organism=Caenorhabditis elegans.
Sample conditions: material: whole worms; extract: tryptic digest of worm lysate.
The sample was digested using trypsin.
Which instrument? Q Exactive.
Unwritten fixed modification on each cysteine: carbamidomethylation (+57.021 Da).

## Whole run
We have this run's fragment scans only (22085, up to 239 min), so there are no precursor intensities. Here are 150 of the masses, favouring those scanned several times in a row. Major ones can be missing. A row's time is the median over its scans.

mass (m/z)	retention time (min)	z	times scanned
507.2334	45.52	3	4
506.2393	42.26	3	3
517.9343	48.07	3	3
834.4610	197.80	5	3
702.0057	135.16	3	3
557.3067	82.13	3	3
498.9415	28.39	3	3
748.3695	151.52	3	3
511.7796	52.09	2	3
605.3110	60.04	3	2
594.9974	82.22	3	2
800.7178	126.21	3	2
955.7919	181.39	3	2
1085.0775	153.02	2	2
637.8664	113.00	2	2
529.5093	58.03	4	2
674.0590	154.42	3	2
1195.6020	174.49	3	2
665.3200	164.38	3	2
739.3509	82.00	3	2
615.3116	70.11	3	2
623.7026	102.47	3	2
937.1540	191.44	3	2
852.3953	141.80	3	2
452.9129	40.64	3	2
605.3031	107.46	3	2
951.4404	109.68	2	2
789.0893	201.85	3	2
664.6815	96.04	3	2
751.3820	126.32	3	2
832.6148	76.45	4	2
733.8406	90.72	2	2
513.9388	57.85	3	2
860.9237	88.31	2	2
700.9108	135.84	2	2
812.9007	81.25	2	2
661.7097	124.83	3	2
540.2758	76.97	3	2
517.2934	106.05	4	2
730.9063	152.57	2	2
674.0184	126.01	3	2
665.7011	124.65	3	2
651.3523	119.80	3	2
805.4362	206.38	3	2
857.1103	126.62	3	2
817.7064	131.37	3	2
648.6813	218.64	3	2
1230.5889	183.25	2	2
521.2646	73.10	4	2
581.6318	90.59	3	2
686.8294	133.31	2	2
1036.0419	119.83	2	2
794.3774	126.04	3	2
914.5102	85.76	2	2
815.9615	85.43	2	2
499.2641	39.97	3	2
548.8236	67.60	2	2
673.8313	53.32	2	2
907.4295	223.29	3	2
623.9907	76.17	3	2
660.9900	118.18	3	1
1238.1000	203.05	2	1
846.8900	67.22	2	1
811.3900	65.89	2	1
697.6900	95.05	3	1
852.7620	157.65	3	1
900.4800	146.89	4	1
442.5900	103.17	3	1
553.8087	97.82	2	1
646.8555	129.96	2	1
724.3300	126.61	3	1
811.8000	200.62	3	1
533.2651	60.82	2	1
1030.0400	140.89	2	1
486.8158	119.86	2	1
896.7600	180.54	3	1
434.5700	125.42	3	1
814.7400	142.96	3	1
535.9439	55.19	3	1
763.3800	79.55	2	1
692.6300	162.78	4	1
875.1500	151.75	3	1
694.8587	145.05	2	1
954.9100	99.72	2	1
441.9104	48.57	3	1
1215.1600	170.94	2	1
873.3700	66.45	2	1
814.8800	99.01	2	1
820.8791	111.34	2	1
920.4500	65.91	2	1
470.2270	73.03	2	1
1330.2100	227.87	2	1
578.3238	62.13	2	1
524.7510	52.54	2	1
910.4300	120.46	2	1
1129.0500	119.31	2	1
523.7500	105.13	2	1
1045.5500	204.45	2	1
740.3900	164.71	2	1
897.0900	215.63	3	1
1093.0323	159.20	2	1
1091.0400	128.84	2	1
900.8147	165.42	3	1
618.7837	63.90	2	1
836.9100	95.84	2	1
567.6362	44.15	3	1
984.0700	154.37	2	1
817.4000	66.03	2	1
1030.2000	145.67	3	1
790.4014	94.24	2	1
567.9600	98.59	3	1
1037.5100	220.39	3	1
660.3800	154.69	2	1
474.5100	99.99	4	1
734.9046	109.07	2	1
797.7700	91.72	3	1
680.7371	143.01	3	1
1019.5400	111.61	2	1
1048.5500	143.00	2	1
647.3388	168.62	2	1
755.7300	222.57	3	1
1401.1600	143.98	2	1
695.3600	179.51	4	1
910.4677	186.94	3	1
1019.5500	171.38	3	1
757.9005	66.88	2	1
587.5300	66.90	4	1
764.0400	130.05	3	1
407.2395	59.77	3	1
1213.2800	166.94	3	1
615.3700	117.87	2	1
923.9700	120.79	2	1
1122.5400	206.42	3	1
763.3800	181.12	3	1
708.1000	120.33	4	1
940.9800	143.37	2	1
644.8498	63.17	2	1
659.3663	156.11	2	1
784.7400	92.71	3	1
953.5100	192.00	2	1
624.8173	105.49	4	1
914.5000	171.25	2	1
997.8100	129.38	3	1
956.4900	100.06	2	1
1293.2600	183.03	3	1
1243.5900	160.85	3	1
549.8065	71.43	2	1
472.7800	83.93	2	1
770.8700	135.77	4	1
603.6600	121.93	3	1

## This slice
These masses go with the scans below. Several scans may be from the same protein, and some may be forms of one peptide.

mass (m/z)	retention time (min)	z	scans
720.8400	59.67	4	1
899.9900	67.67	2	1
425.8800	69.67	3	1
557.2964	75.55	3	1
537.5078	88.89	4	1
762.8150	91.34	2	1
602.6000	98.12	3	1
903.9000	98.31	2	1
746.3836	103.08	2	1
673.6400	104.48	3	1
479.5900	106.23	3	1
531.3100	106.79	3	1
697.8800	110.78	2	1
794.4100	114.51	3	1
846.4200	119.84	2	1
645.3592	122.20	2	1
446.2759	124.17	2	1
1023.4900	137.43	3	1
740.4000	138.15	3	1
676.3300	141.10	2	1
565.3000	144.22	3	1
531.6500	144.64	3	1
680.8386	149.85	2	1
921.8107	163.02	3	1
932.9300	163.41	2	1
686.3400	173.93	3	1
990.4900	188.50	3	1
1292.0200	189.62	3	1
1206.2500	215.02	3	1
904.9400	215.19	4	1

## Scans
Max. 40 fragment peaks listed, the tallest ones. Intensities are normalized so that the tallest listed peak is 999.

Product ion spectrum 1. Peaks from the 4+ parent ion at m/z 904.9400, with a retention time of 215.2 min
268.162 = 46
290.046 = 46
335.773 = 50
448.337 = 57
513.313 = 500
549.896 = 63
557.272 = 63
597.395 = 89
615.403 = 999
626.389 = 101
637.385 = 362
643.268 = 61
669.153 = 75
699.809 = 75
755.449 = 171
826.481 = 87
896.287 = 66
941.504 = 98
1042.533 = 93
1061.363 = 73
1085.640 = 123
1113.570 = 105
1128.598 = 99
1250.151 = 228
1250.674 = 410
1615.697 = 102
Rank 1: LVDPSGDMLNEQWEIYATEVVNATDAELPAAVR
P(correct): 60%
Not ruled out: something else (prob. 40%)
Protein: Phosphoacetylglucosamine mutase (pgm-3, Q19680), if the peptide is right
Explained peaks:
| m/z | ion |
|---|---|
| 513.313 | y5 |
| 626.389 | y6 +L |
| 755.449 | y7 +E |
| 826.481 | y8 +A |
| 941.504 | y9 +D |
| 1042.533 | y10 +T |
| 1113.570 | y11 +A |
| 557.272 | int QWEI |

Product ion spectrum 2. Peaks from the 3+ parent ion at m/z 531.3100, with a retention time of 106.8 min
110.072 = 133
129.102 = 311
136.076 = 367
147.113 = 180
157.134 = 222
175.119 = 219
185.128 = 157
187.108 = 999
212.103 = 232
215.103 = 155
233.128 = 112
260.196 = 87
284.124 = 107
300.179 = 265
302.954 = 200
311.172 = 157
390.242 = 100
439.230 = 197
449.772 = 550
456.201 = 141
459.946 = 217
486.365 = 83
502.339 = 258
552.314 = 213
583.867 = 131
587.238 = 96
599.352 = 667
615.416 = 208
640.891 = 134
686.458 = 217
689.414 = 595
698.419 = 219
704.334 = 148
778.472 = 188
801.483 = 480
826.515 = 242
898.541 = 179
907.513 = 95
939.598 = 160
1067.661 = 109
Rank 1: DVPNVQIKVPVIDR
P(correct): 99%
Protein: Phosphoacetylglucosamine mutase (pgm-3, Q19680)
Explained peaks:
| m/z | ion |
|---|---|
| 175.119 | y1 +R |
| 599.352 | y5 |
| 300.179 | y5²⁺ |
| 698.419 | y6 +V |
| 826.515 | y7 +K |
| 939.598 | y8 +I |
| 1067.661 | y9 +Q |
| 583.867 | y10²⁺ +V |
| 640.891 | y11²⁺ +N |
| 689.414 | y12²⁺ +P |
| 459.946 | y12³⁺ |
| 215.103 | b2 +DV |
| 187.108 | a2 |
| 212.103 | int PN |
| 311.172 | int VPN |
| 439.230 | int PNVQ |
| 552.314 | int PNVQI |
Looks chimeric with: HFNGMPEYELLIK/3 at m/z 530.94, with y1 147.113, y2 260.196, b4 456.201, y4 486.365, b5 587.238, y6 778.472, y7 907.513

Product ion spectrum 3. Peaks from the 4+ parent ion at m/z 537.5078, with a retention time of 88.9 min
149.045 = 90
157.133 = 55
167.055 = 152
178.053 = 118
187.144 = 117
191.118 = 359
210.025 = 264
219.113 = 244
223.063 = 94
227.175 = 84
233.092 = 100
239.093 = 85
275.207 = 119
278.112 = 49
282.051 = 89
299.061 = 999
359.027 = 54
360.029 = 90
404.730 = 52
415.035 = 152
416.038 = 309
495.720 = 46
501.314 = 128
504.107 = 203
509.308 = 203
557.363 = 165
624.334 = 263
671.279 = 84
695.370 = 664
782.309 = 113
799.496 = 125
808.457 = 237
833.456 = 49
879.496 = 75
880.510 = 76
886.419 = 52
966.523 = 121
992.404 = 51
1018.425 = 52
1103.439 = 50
Rank 1: FAEPTHDGYYSAIADSFKK
P(correct): 99%
Protein: Phosphoacetylglucosamine mutase (pgm-3, Q19680)
Explained peaks:
| m/z | ion |
|---|---|
| 275.207 | y2 +KK |
| 509.308 | y4 +SF |
| 624.334 | y5 +D |
| 695.370 | y6 +A |
| 808.457 | y7 +I |
| 404.730 | y7²⁺ |
| 879.496 | y8 +A |
| 966.523 | y9 +S |
| 219.113 | b2 +FA |
| 1018.425 | b9 |
| 191.118 | a2 |
| 671.279 | int PTHDGY |

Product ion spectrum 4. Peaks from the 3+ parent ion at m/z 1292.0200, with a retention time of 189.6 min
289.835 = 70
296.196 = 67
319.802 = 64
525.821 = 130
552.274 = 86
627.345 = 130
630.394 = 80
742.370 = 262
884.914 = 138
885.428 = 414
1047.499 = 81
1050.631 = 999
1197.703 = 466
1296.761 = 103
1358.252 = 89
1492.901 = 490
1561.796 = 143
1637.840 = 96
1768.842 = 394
Rank 1: REDLIDGTFSLSNIGNIGGTYASPVVFPPQVAIGAIGK
P(correct): 60%
Not ruled out: something else (prob. 40%)
Protein: Lipoamide acyltransferase component of branched-chain alpha-keto acid dehydrogenase complex, mitochondrial (dbt-1, Q23571), if the peptide is right
Explained peaks:
| m/z | ion |
|---|---|
| 1050.631 | y11 |
| 525.821 | y11²⁺ |
| 1197.703 | y12 +F |
| 1296.761 | y13 +V |
| 1492.901 | y15 +PV |
| 627.345 | b5 |
| 742.370 | b6 +D |
| 1047.499 | b9 +GTF |
| 1561.796 | b14 |
| 296.196 | int PVV |

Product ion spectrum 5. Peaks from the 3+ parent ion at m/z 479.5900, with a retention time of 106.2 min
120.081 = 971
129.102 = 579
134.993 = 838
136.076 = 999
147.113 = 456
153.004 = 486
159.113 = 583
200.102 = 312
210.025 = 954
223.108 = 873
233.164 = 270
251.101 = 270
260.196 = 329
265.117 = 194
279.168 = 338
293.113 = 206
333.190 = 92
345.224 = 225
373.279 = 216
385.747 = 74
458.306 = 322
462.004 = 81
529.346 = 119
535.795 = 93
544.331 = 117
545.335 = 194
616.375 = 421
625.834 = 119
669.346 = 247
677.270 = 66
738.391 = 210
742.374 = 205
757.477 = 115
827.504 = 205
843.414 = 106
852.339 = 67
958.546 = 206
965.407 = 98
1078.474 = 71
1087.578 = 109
Rank 1: VSYEMGHFILLK
P(correct): 99%
Protein: Probable dynein light chain 2, cytoplasmic (dlc-2, Q21557)
Explained peaks:
| m/z | ion |
|---|---|
| 147.113 | y1 +K |
| 260.196 | y2 +L |
| 373.279 | y3 +L |
| 385.747 | y6²⁺ +HFI |
| 827.504 | y7 +G |
| 958.546 | y8 +M |
| 1087.578 | y9 +E |
| 625.834 | y10²⁺ +Y |
| 669.346 | y11²⁺ +S |
| 129.102 | y1-H2O |
| 535.795 | y9-NH3²⁺ |
| 159.113 | a2 |
| 120.081 | imm. F |
| 136.076 | imm. Y |

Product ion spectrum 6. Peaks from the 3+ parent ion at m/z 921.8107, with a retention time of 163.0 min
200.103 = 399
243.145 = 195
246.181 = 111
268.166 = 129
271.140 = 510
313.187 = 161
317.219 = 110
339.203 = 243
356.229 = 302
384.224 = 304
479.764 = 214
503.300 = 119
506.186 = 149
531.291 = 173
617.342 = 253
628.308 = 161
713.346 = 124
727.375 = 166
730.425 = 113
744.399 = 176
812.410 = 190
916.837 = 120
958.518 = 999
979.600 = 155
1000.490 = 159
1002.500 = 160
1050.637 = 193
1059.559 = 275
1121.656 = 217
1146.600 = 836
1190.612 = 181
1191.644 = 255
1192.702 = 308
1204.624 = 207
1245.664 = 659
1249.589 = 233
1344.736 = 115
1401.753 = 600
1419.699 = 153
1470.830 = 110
Rank 1: AGAALFNVQFDDIGVVSTPMLHYAVK
P(correct): 99%
Protein: Phosphoacetylglucosamine mutase (pgm-3, Q19680)
Explained peaks:
| m/z | ion |
|---|---|
| 246.181 | y2 +VK |
| 317.219 | y3 +A |
| 617.342 | y5 +HY |
| 730.425 | y6 +L |
| 958.518 | y8 +PM |
| 479.764 | y8²⁺ |
| 1059.559 | y9 +T |
| 1146.600 | y10 +S |
| 1245.664 | y11 +V |
| 1344.736 | y12 +V |
| 1401.753 | y13 +G |
| 1190.612 | y21²⁺ |
| 200.103 | b3 +AGA |
| 271.140 | b4 +A |
| 384.224 | b5 +L |
| 531.291 | b6 +F |
| 744.399 | b8 +NV |
| 1249.589 | b12 |
| 1419.699 | b14 +IG |
| 628.308 | b7-NH3 |
| 727.375 | b8-NH3 |
| 1002.500 | b10-NH3 |
| 243.145 | a4 |
| 356.229 | a5 |
| 503.300 | a6 |
| 313.187 | int GAAL |
| 506.186 | int QFDD |
| 713.346 | int PMLHYA |

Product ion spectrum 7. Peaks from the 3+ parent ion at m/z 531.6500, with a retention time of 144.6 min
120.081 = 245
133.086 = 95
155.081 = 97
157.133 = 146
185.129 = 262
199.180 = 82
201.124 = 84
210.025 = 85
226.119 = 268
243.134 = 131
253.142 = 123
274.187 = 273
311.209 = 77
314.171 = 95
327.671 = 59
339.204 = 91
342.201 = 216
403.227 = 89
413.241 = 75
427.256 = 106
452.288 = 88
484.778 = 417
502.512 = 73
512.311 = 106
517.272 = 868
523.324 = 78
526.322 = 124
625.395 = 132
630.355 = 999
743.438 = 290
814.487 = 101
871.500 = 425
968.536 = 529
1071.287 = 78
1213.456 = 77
Rank 1: LALEVVPGAIINEVR
P(correct): 99%
Protein: Alpha-mannosidase (aman-1, Q20829)
Explained peaks:
| m/z | ion |
|---|---|
| 274.187 | y2 +VR |
| 403.227 | y3 +E |
| 517.272 | y4 +N |
| 630.355 | y5 +I |
| 743.438 | y6 +I |
| 814.487 | y7 +A |
| 871.500 | y8 +G |
| 968.536 | y9 +P |
| 484.778 | y9²⁺ |
| 185.129 | b2 +LA |
| 427.256 | b4 +LE |
| 526.322 | b5 +V |
| 625.395 | b6 +V |
| 157.133 | a2 |
| 155.081 | int PG |
| 226.119 | int PGA |
| 243.134 | int LE |
| 314.171 | int ALE |
| 339.204 | int PGAI |
| 342.201 | int LEV |
| 413.241 | int ALEV |
| 452.288 | int PGAII |

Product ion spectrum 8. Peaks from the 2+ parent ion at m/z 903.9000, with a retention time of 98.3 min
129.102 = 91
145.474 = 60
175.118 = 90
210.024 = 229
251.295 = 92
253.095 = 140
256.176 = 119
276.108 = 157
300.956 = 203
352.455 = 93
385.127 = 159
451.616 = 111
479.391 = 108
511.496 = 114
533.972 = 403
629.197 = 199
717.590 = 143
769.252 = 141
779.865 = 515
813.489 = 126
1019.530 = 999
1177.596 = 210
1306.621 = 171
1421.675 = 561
Rank 1: SCHDESAPLFCDLVR as its M+1 isotope
P(correct): 90%
Protein: Phospholipase A2-like protein Y52B11A.8 (Y52B11A.8, Q9U256)
Explained peaks:
| m/z | ion |
|---|---|
| 175.118 | y1 +R |
| 1019.530 | y8 |
| 1177.596 | y10 +SA |
| 1421.675 | y12 +DE |
| 779.865 | y13²⁺ +H |
| 385.127 | b3 +SCH |
| 629.197 | b5 +DE |
| 256.176 | y2-H2O |
| 769.252 | b7-H2O |

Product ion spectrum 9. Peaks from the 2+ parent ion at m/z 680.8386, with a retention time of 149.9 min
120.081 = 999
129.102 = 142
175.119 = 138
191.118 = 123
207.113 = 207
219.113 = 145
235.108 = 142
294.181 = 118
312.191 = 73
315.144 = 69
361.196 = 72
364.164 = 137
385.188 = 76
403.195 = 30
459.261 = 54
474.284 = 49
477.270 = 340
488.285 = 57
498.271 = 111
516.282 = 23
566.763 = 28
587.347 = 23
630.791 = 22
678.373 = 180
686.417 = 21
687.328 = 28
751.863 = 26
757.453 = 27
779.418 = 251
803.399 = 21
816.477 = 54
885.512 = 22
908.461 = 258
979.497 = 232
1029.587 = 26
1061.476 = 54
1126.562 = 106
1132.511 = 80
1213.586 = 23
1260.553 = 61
Rank 1: FSFAETGFLWR
P(correct): 99%
Protein: Alpha-mannosidase (aman-1, Q20829)
Explained peaks:
| m/z | ion |
|---|---|
| 175.119 | y1 +R |
| 361.196 | y2 +W |
| 474.284 | y3 +L |
| 678.373 | y5 +GF |
| 779.418 | y6 +T |
| 908.461 | y7 +E |
| 979.497 | y8 +A |
| 1126.562 | y9 +F |
| 1213.586 | y10 +S |
| 235.108 | b2 +FS |
| 364.164 | b3-H2O |
| 207.113 | a2 |
| 191.118 | int FA-CO |
| 219.113 | int FA |
| 120.081 | imm. F |

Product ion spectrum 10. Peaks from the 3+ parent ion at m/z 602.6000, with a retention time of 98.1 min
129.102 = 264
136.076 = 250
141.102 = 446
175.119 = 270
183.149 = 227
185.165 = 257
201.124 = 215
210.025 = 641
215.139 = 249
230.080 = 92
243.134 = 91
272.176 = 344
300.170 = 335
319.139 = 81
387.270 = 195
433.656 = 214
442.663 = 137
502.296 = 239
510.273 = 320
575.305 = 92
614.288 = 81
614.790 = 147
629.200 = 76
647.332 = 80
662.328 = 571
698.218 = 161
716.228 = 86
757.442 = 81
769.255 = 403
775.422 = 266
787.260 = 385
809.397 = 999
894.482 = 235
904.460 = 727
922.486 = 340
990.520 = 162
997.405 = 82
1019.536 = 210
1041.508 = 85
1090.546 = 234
Rank 1: SCHDESAPLFCDLVR
P(correct): 99%
Protein: Phospholipase A2-like protein Y52B11A.8 (Y52B11A.8, Q9U256)
Explained peaks:
| m/z | ion |
|---|---|
| 175.119 | y1 +R |
| 387.270 | y3 +LV |
| 502.296 | y4 +D |
| 662.328 | y5 +C |
| 809.397 | y6 +F |
| 922.486 | y7 +L |
| 1019.536 | y8 +P |
| 510.273 | y8²⁺ |
| 629.200 | b5 |
| 716.228 | b6 +S |
| 787.260 | b7 +A |
| 442.663 | b8²⁺ +P |
| 997.405 | b9 +L |
| 904.460 | y7-H2O |
| 698.218 | b6-H2O |
| 769.255 | b7-H2O |
| 433.656 | b8-H2O²⁺ |

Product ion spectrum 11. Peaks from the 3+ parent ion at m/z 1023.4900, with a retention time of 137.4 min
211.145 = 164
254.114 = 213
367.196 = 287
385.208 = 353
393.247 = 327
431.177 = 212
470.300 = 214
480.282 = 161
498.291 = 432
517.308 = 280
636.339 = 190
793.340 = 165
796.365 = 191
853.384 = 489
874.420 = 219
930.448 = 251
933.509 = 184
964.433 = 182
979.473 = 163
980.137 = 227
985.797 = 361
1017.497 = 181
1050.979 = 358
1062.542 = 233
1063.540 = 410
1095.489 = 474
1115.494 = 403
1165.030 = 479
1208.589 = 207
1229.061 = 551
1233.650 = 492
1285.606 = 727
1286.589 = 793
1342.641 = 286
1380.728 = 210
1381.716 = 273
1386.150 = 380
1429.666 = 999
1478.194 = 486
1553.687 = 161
Rank 1: IPSSLLEVEFRN(+0.98)ESEELNQGCGADFVK
P(correct): 90%
Protein: Phosphoacetylglucosamine mutase (pgm-3, Q19680)
Explained peaks:
| m/z | ion |
|---|---|
| 393.247 | y3 +FVK |
| 636.339 | y6 +GAD |
| 796.365 | y7 +C |
| 853.384 | y8 +G |
| 1095.489 | y10 +NQ |
| 1208.589 | y11 +L |
| 1553.687 | y14 +SEE |
| 1050.979 | y18²⁺ |
| 1115.494 | y19²⁺ +E |
| 1165.030 | y20²⁺ +V |
| 1342.641 | y23²⁺ +LLE |
| 1386.150 | y24²⁺ +S |
| 1429.666 | y25²⁺ +S |
| 1478.194 | y26²⁺ +P |
| 985.797 | y26³⁺ |
| 211.145 | b2 +IP |
| 385.208 | b4 +SS |
| 498.291 | b5 +L |
| 964.433 | y9-NH3 |
| 367.196 | b4-H2O |
| 480.282 | b5-H2O |
| 470.300 | a5 |
| 1017.497 | p-H2O³⁺ |

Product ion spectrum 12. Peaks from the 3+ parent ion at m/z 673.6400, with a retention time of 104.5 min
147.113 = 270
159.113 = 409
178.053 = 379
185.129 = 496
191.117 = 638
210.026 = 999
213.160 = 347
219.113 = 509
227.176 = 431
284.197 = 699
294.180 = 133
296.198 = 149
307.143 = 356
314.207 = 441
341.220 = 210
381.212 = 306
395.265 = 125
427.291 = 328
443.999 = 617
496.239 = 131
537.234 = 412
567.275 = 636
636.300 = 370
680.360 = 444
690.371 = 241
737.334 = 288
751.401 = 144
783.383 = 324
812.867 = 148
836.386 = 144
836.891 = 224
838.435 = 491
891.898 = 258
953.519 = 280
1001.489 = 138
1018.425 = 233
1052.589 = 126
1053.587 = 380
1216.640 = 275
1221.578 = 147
Against scan 3, this peptide measures about 128.10 Da lighter. Shared peaks include scan 3's b2 and b9. Shifted by that mass: scan 3's y4 to 381.212 (y3 here), y5 to 496.239 (y4 here), y6 to 567.275 (y5 here), y7 to 680.360 (y6 here), y8 to 751.401 (y7 here).
Rank 1: FAEPTHDGYYSAIADSFK
P(correct): 99%
Protein: Phosphoacetylglucosamine mutase (pgm-3, Q19680)
Explained peaks:
| m/z | ion |
|---|---|
| 147.113 | y1 +K |
| 294.180 | y2 +F |
| 381.212 | y3 +S |
| 496.239 | y4 +D |
| 567.275 | y5 +A |
| 680.360 | y6 +I |
| 751.401 | y7 +A |
| 838.435 | y8 +S |
| 1001.489 | y9 +Y |
| 1221.578 | y11 +GY |
| 737.334 | y13²⁺ +HD |
| 836.386 | y15²⁺ +PT |
| 219.113 | b2 +FA |
| 1018.425 | b9 |
| 891.898 | y16-H2O²⁺ |
| 191.117 | a2 |
| 836.891 | y15²⁺ 13C |

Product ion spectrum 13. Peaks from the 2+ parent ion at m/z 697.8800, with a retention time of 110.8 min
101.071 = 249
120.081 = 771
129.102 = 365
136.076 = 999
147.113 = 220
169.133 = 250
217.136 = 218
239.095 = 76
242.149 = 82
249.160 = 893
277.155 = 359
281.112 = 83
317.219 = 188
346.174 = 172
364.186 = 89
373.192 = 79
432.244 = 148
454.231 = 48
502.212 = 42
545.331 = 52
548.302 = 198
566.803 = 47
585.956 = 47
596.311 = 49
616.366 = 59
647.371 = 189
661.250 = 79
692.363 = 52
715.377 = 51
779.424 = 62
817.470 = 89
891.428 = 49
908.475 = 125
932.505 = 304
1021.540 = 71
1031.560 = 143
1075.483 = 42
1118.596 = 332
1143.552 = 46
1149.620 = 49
Rank 1: YLSVDGLVSSVQK
P(correct): 99%
Protein: Amidophosphoribosyltransferase (ppat-1, Q22134)
Explained peaks:
| m/z | ion |
|---|---|
| 147.113 | y1 +K |
| 548.302 | y5 |
| 647.371 | y6 +V |
| 817.470 | y8 +GL |
| 932.505 | y9 +D |
| 1031.560 | y10 +V |
| 1118.596 | y11 +S |
| 277.155 | b2 +YL |
| 364.186 | b3 +S |
| 129.102 | y1-H2O |
| 346.174 | b3-H2O |
| 249.160 | a2 |
| 101.071 | imm. Q |
| 136.076 | imm. Y |

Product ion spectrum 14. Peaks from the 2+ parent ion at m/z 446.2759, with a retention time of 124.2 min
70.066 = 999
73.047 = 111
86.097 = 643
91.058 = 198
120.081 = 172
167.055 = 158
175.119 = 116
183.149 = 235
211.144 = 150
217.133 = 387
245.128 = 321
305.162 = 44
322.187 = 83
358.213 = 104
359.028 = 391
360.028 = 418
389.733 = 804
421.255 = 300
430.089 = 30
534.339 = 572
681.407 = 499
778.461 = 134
Rank 1: LPFIVFR
P(correct): 99%
Protein: Phosphoacetylglucosamine mutase (pgm-3, Q19680)
Explained peaks:
| m/z | ion |
|---|---|
| 175.119 | y1 +R |
| 322.187 | y2 +F |
| 421.255 | y3 +V |
| 534.339 | y4 +I |
| 681.407 | y5 +F |
| 778.461 | y6 +P |
| 389.733 | y6²⁺ |
| 211.144 | b2 +LP |
| 358.213 | b3 +F |
| 305.162 | y2-NH3 |
| 183.149 | a2 |
| 217.133 | int PF-CO |
| 245.128 | int PF |
| 70.066 | imm. P |
| 86.097 | imm. L/I |
| 120.081 | imm. F |

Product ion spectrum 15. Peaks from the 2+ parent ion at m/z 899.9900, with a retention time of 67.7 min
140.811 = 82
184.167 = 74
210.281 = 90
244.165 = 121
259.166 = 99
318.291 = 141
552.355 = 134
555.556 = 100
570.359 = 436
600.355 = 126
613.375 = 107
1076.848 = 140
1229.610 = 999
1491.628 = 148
Rank 1: ISQKLPANFSPTAAEPK
P(correct): 60%
Not ruled out: something else (prob. 40%)
Protein: Phosphoacetylglucosamine mutase (pgm-3, Q19680), if the peptide is right
Explained peaks:
| m/z | ion |
|---|---|
| 244.165 | y2 +PK |
| 1229.610 | y12 |
| 570.359 | b5 |
| 552.355 | b5-H2O |

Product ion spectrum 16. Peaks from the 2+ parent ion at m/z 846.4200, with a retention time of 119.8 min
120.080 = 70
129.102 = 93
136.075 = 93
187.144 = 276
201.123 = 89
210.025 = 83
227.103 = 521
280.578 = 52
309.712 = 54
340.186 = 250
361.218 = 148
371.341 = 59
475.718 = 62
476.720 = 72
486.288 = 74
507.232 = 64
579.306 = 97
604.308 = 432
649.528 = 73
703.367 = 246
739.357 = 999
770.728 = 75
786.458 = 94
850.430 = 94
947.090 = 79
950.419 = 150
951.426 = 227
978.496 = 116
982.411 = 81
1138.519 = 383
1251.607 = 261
Rank 1: TIPEICQFVGADSVR
P(correct): 99%
Protein: Amidophosphoribosyltransferase (ppat-1, Q22134)
Explained peaks:
| m/z | ion |
|---|---|
| 361.218 | y3 +SVR |
| 604.308 | y6 +GAD |
| 703.367 | y7 +V |
| 850.430 | y8 +F |
| 978.496 | y9 +Q |
| 1138.519 | y10 +C |
| 1251.607 | y11 +I |
| 739.357 | y13²⁺ +PE |
| 187.144 | a2 |
| 227.103 | int PE |
| 340.186 | int IPE |
| 120.080 | imm. F |

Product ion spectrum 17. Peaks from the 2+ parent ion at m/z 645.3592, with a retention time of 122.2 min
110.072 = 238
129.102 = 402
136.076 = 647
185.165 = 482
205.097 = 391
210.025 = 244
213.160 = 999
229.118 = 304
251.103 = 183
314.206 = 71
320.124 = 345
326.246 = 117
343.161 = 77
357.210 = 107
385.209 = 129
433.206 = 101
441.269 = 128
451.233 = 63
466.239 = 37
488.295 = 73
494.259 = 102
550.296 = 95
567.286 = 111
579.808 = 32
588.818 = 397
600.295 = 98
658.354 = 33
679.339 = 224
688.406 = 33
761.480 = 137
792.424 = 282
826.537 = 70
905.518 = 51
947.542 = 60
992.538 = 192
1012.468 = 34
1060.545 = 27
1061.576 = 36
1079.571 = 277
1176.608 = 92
Rank 1: IPSSLLEVEFR
P(correct): 99%
Protein: Phosphoacetylglucosamine mutase (pgm-3, Q19680)
Explained peaks:
| m/z | ion |
|---|---|
| 451.233 | y3 +EFR |
| 550.296 | y4 +V |
| 679.339 | y5 +E |
| 792.424 | y6 +L |
| 905.518 | y7 +L |
| 992.538 | y8 +S |
| 1079.571 | y9 +S |
| 1176.608 | y10 +P |
| 588.818 | y10²⁺ |
| 385.209 | b4 |
| 1061.576 | y9-H2O |
| 579.808 | y10-H2O²⁺ |
| 357.210 | a4 |
| 314.206 | int SLL |

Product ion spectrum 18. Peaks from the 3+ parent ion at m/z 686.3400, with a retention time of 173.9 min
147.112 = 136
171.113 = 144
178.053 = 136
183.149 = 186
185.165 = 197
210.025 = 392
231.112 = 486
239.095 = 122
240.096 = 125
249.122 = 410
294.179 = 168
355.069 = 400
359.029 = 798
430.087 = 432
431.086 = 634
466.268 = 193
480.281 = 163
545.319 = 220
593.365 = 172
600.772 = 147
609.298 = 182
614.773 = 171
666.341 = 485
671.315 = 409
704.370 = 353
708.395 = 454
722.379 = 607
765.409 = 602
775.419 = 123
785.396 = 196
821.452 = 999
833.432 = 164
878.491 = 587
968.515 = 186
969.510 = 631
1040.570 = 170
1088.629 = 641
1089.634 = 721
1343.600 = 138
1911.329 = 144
Rank 1: EFDPTHIFTNFDIVSFK
P(correct): 90%
Protein: Alpha-mannosidase (aman-1, Q20829)
Explained peaks:
| m/z | ion |
|---|---|
| 147.112 | y1 +K |
| 294.179 | y2 +F |
| 480.281 | y4 +VS |
| 593.365 | y5 +I |
| 708.395 | y6 +D |
| 969.510 | y8 +NF |
| 833.432 | y14²⁺ |
| 249.122 | a2 |

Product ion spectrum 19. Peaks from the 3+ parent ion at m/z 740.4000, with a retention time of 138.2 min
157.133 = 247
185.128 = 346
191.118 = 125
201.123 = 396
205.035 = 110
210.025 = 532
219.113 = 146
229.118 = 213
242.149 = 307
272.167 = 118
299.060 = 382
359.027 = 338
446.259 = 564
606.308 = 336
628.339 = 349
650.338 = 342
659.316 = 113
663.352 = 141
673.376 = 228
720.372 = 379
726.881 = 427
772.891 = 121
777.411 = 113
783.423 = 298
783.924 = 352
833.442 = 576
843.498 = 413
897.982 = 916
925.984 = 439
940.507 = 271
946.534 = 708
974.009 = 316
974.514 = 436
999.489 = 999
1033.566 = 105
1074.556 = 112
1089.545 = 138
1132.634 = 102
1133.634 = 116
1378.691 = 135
Rank 1: IASPPVKFPCFMGINIPTTK as its M+1 isotope
P(correct): 90%
Protein: Amidophosphoribosyltransferase (ppat-1, Q22134)
Explained peaks:
| m/z | ion |
|---|---|
| 446.259 | y4 |
| 673.376 | y6 +NI |
| 843.498 | y8 +GI |
| 1378.691 | y12 |
| 974.009 | y17²⁺ |
| 185.128 | b2 +IA |
| 157.133 | a2 |
| 974.514 | y17²⁺ 13C |

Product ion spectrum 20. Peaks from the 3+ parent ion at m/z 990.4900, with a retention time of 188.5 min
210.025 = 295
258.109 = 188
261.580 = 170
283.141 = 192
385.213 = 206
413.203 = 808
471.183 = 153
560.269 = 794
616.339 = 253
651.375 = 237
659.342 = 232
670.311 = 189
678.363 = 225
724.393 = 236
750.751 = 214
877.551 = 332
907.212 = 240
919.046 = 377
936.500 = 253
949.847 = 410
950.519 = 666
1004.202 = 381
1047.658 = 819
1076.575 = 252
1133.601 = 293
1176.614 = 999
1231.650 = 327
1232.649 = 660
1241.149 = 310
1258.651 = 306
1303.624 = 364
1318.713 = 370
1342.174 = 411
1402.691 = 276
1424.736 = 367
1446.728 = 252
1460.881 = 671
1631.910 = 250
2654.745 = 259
Rank 1: ASENSESNDAELFDGDKIAVLIVTYIR
P(correct): 60%
Not ruled out: something else (prob. 40%)
Protein: Phosphoacetylglucosamine mutase (pgm-3, Q19680), if the peptide is right
Explained peaks:
| m/z | ion |
|---|---|
| 651.375 | y5 |
| 877.551 | y7 +LI |
| 1047.658 | y9 +AV |
| 1460.881 | y13 |
| 1176.614 | y21²⁺ |
| 1241.149 | y22²⁺ +E |
| 471.183 | b5-H2O |

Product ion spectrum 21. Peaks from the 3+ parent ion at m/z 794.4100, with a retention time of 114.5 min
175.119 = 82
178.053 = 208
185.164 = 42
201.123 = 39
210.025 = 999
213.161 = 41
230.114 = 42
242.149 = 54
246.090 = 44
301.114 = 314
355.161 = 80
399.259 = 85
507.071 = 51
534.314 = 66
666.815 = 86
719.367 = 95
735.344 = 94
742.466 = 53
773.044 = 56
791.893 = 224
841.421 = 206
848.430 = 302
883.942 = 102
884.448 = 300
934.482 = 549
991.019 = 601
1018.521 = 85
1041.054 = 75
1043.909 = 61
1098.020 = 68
Rank 1: no peptide assigned

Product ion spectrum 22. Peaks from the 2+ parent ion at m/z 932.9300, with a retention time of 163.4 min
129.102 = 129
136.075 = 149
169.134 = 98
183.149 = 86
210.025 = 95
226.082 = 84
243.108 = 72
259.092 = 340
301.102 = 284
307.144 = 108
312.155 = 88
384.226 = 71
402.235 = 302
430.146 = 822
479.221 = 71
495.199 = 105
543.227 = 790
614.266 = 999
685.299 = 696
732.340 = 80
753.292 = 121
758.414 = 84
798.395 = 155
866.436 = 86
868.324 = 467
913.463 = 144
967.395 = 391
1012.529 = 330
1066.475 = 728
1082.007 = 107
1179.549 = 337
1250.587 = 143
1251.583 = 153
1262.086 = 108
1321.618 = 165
Rank 1: no peptide assigned

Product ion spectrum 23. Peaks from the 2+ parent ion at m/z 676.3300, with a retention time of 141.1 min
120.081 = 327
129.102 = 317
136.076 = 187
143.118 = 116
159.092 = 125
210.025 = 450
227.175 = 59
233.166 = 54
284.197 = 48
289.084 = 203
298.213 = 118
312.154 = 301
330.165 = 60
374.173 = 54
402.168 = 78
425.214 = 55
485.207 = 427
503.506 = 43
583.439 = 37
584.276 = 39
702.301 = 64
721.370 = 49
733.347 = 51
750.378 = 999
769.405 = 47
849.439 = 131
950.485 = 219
Rank 1: (+42.01)-MDLTVPVEYSR
P(correct): 99%
Protein: Phosphoacetylglucosamine mutase (pgm-3, Q19680)
Explained peaks:
| m/z | ion |
|---|---|
| 425.214 | y3 +YSR |
| 750.378 | y6 +PVE |
| 849.439 | y7 +V |
| 950.485 | y8 +T |
| 289.084 | b2 +(+42.01)-MD |
| 402.168 | b3 +L |
| 733.347 | y6-NH3 |
| 485.207 | b4-H2O |
| 584.276 | b5-H2O |
| 374.173 | a3 |
| 312.154 | int DLT-H2O |
| 330.165 | int DLT |
| 136.076 | imm. Y |

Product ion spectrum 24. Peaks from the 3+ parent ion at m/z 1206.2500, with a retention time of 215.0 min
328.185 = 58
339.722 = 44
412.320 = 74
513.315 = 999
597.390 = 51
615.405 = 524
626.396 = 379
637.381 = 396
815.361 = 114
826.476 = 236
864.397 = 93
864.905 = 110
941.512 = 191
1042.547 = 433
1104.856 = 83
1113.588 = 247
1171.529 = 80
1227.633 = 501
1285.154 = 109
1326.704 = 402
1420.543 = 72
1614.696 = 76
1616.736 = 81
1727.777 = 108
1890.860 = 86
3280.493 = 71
Rank 1: LVDPSGDMLNEQWEIYATEVVNATDAELPAAVR
P(correct): 90%
Protein: Phosphoacetylglucosamine mutase (pgm-3, Q19680)
Explained peaks:
| m/z | ion |
|---|---|
| 513.315 | y5 |
| 626.396 | y6 +L |
| 826.476 | y8 +AE |
| 941.512 | y9 +D |
| 1042.547 | y10 +T |
| 1113.588 | y11 +A |
| 1227.633 | y12 +N |
| 1326.704 | y13 +V |
| 328.185 | b3 +LVD |
| 815.361 | b8 |
| 1171.529 | b11 +LNE |
| 1614.696 | b14 +QWE |
| 1727.777 | b15 +I |
| 1890.860 | b16 +Y |

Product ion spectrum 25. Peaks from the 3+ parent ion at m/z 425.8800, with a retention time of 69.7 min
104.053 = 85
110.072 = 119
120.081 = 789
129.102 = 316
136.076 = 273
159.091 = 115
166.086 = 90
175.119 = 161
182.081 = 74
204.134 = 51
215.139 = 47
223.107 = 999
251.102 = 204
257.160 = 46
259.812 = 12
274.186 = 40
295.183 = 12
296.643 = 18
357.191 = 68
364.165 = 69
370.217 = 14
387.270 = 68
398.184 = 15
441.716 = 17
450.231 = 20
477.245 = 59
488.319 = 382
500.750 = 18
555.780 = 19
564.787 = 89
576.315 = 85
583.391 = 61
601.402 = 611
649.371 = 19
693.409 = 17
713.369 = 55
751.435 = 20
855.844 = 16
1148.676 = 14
Rank 1: FGATWHVICGK
P(correct): 99%
Protein: Probable dynein light chain 2, cytoplasmic (dlc-2, Q21557)
Explained peaks:
| m/z | ion |
|---|---|
| 204.134 | y2 +GK |
| 364.165 | y3 +C |
| 477.245 | y4 +I |
| 576.315 | y5 +V |
| 713.369 | y6 +H |
| 357.191 | y6²⁺ |
| 450.231 | y7²⁺ +W |
| 500.750 | y8²⁺ +T |
| 564.787 | y10²⁺ +GA |
| 129.102 | y1-H2O |
| 441.716 | y7-NH3²⁺ |
| 555.780 | y10-H2O²⁺ |
| 110.072 | imm. H |
| 120.081 | imm. F |
| 159.091 | imm. W |

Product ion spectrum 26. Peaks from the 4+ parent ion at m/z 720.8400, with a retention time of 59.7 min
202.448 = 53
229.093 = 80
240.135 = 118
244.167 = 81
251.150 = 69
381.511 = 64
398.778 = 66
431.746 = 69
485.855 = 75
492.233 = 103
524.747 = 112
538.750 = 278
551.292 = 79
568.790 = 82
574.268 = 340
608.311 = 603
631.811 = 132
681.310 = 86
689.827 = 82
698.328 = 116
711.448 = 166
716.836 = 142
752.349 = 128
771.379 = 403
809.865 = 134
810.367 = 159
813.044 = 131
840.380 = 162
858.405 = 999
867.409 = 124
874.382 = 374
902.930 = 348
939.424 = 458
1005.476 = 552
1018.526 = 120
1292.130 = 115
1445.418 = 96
Rank 1: AGNTTHSGNVHAIQDDEKFSYGTAGFR
P(correct): 90%
Protein: Phosphoacetylglucosamine mutase (pgm-3, Q19680)
Explained peaks:
| m/z | ion |
|---|---|
| 551.292 | y5 |
| 608.311 | y6 +G |
| 771.379 | y7 +Y |
| 858.405 | y8 +S |
| 1005.476 | y9 +F |
| 631.811 | y11²⁺ +EK |
| 867.409 | y15²⁺ |
| 902.930 | y16²⁺ +A |
| 939.424 | b10 |
| 538.750 | b11²⁺ +H |
| 574.268 | b12²⁺ +A |
| 752.349 | b15²⁺ +IQD |
| 809.865 | b16²⁺ +D |
| 874.382 | b17²⁺ +E |
| 810.367 | b16²⁺ 13C |

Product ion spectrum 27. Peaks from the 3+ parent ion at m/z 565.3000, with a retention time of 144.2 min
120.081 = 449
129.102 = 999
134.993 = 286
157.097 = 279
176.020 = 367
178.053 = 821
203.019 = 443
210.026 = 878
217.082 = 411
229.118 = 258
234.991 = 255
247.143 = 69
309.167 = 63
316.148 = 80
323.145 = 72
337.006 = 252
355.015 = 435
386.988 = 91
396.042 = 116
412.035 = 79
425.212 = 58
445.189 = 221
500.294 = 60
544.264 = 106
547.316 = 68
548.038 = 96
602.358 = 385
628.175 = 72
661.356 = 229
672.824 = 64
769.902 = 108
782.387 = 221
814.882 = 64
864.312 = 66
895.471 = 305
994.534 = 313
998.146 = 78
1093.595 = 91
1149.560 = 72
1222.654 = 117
Rank 1: GVSEVEVVINDFMKK
P(correct): 99%
Protein: Alpha-mannosidase (aman-1, Q20829)
Explained peaks:
| m/z | ion |
|---|---|
| 782.387 | y6 |
| 895.471 | y7 +I |
| 994.534 | y8 +V |
| 1093.595 | y9 +V |
| 547.316 | y9²⁺ |
| 1222.654 | y10 +E |
| 661.356 | y11²⁺ +V |
| 157.097 | b2 +GV |
| 129.102 | a2 |
| 316.148 | int VSE |
| 445.189 | int SEVE |
| 120.081 | imm. F |

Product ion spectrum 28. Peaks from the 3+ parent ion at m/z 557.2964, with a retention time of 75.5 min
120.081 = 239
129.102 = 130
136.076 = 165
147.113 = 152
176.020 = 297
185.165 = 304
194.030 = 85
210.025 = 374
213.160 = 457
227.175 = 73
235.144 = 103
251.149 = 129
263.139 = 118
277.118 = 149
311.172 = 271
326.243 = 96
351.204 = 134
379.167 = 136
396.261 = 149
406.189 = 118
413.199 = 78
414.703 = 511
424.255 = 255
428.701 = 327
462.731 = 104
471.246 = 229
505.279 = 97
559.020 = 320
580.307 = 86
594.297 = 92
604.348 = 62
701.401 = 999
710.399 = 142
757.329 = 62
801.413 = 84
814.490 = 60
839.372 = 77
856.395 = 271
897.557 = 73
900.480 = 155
Rank 1: FDKHDNVIPVNIMK
P(correct): 90%
Protein: Lipoamide acyltransferase component of branched-chain alpha-keto acid dehydrogenase complex, mitochondrial (dbt-1, Q23571)
Explained peaks:
| m/z | ion |
|---|---|
| 147.113 | y1 +K |
| 505.279 | y4 +NIM |
| 604.348 | y5 +V |
| 701.401 | y6 +P |
| 351.204 | y6²⁺ |
| 814.490 | y7 +I |
| 757.329 | b6 |
| 379.167 | b6²⁺ |
| 856.395 | b7 +V |
| 428.701 | b7²⁺ |
| 129.102 | y1-H2O |
| 839.372 | b7-NH3 |
| 311.172 | int PVN |
| 424.255 | int NVIP |
| 120.081 | imm. F |

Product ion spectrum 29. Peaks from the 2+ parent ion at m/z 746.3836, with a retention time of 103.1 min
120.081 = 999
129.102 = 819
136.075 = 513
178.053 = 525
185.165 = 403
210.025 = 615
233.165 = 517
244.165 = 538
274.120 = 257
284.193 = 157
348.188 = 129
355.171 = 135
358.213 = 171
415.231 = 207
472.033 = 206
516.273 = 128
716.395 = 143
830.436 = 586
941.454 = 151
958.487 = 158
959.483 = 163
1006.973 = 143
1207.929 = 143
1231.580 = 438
Rank 1: LFSWQNSLTGNPK
P(correct): 99%
Protein: Epimerase domain-containing protein (perm-1, Q22090)
Explained peaks:
| m/z | ion |
|---|---|
| 244.165 | y2 +PK |
| 358.213 | y3 +N |
| 415.231 | y4 +G |
| 516.273 | y5 +T |
| 716.395 | y7 +SL |
| 830.436 | y8 +N |
| 958.487 | y9 +Q |
| 348.188 | b3 +LFS |
| 129.102 | y1-H2O |
| 941.454 | y9-NH3 |
| 1231.580 | b11-NH3 |
| 233.165 | a2 |
| 274.120 | int SW |
| 120.081 | imm. F |
| 959.483 | y9 13C |

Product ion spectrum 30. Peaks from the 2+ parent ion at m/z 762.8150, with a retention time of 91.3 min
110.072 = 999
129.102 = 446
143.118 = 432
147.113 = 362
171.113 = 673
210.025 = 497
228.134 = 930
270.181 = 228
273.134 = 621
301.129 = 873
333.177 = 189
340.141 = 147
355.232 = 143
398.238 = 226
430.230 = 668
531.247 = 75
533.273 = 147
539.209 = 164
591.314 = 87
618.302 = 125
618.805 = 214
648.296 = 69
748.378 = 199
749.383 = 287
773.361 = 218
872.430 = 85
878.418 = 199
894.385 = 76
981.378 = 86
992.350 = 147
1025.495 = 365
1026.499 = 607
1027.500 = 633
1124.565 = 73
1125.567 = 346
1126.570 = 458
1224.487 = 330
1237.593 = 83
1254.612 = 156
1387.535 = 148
Rank 1: HYGWSMDDWAEK
P(correct): 90%
Protein: Phosphoacetylglucosamine mutase (pgm-3, Q19680)
Explained peaks:
| m/z | ion |
|---|---|
| 147.113 | y1 +K |
| 533.273 | y4 +WAE |
| 648.296 | y5 +D |
| 1224.487 | y10 |
| 1387.535 | y11 +Y |
| 301.129 | b2 +HY |
| 992.350 | b8 |
| 129.102 | y1-H2O |
| 340.141 | b3-H2O |
| 273.134 | a2 |
| 110.072 | imm. H |

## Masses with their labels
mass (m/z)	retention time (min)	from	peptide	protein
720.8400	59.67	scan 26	AGNTTHSGNVHAIQDDEKFSYGTAGFR	pgm-3
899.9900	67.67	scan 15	ISQKLPANFSPTAAEPK (uncertain)	pgm-3, if the peptide is right
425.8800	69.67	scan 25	FGATWHVICGK	dlc-2
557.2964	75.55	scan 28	FDKHDNVIPVNIMK	dbt-1
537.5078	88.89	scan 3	FAEPTHDGYYSAIADSFKK	pgm-3
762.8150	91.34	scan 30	HYGWSMDDWAEK	pgm-3
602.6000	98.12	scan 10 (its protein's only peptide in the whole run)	SCHDESAPLFCDLVR	Y52B11A.8 (rests on one peptide)
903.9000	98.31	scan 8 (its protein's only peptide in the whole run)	SCHDESAPLFCDLVR as its M+1 isotope	Y52B11A.8 (rests on one peptide)
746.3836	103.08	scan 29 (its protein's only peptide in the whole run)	LFSWQNSLTGNPK	perm-1 (rests on one peptide)
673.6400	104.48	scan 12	FAEPTHDGYYSAIADSFK	pgm-3
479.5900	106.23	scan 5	VSYEMGHFILLK	dlc-2
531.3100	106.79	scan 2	DVPNVQIKVPVIDR	pgm-3
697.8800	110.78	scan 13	YLSVDGLVSSVQK	ppat-1
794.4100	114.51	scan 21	unknown	-
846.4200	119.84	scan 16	TIPEICQFVGADSVR	ppat-1
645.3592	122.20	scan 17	IPSSLLEVEFR	pgm-3
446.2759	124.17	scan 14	LPFIVFR	pgm-3
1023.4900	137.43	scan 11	IPSSLLEVEFRN(+0.98)ESEELNQGCGADFVK	pgm-3
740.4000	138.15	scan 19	IASPPVKFPCFMGINIPTTK as its M+1 isotope	ppat-1
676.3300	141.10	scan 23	(+42.01)-MDLTVPVEYSR	pgm-3
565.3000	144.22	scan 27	GVSEVEVVINDFMKK	aman-1
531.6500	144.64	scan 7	LALEVVPGAIINEVR	aman-1
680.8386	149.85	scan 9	FSFAETGFLWR	aman-1
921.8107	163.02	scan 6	AGAALFNVQFDDIGVVSTPMLHYAVK	pgm-3
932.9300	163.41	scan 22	unknown	-
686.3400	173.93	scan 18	EFDPTHIFTNFDIVSFK	aman-1
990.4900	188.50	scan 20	ASENSESNDAELFDGDKIAVLIVTYIR (uncertain)	pgm-3, if the peptide is right
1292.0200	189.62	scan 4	REDLIDGTFSLSNIGNIGGTYASPVVFPPQVAIGAIGK (uncertain)	dbt-1, if the peptide is right
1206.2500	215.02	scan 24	LVDPSGDMLNEQWEIYATEVVNATDAELPAAVR	pgm-3
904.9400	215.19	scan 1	LVDPSGDMLNEQWEIYATEVVNATDAELPAAVR (uncertain)	pgm-3, if the peptide is right

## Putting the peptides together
- Scans 2, 3, 6, 11, 12, 14, 17, 23, 24, 26 and 30: 11 peptides of Phosphoacetylglucosamine mutase (pgm-3, Q19680). These scans cover residues 1-38, 44-50, 84-116, 151-176, 183-201, 238-264, 447-458 and 462-475 of its 550 residues. Scans 1, 15 and 20 may belong here too.
- Scans 5 and 25: 2 peptides of Probable dynein light chain 2, cytoplasmic (dlc-2, Q21557). These scans cover residues 50-60 and 66-77 of its 90 residues.
- Scans 7, 9, 18 and 27: 4 peptides of Alpha-mannosidase (aman-1, Q20829). These scans cover residues 89-99, 434-448, 641-655 and 897-913 of its 955 residues.
- Scans 13, 16 and 19: 3 peptides of Amidophosphoribosyltransferase (ppat-1, Q22134). These scans cover residues 399-418 and 426-453 of its 480 residues.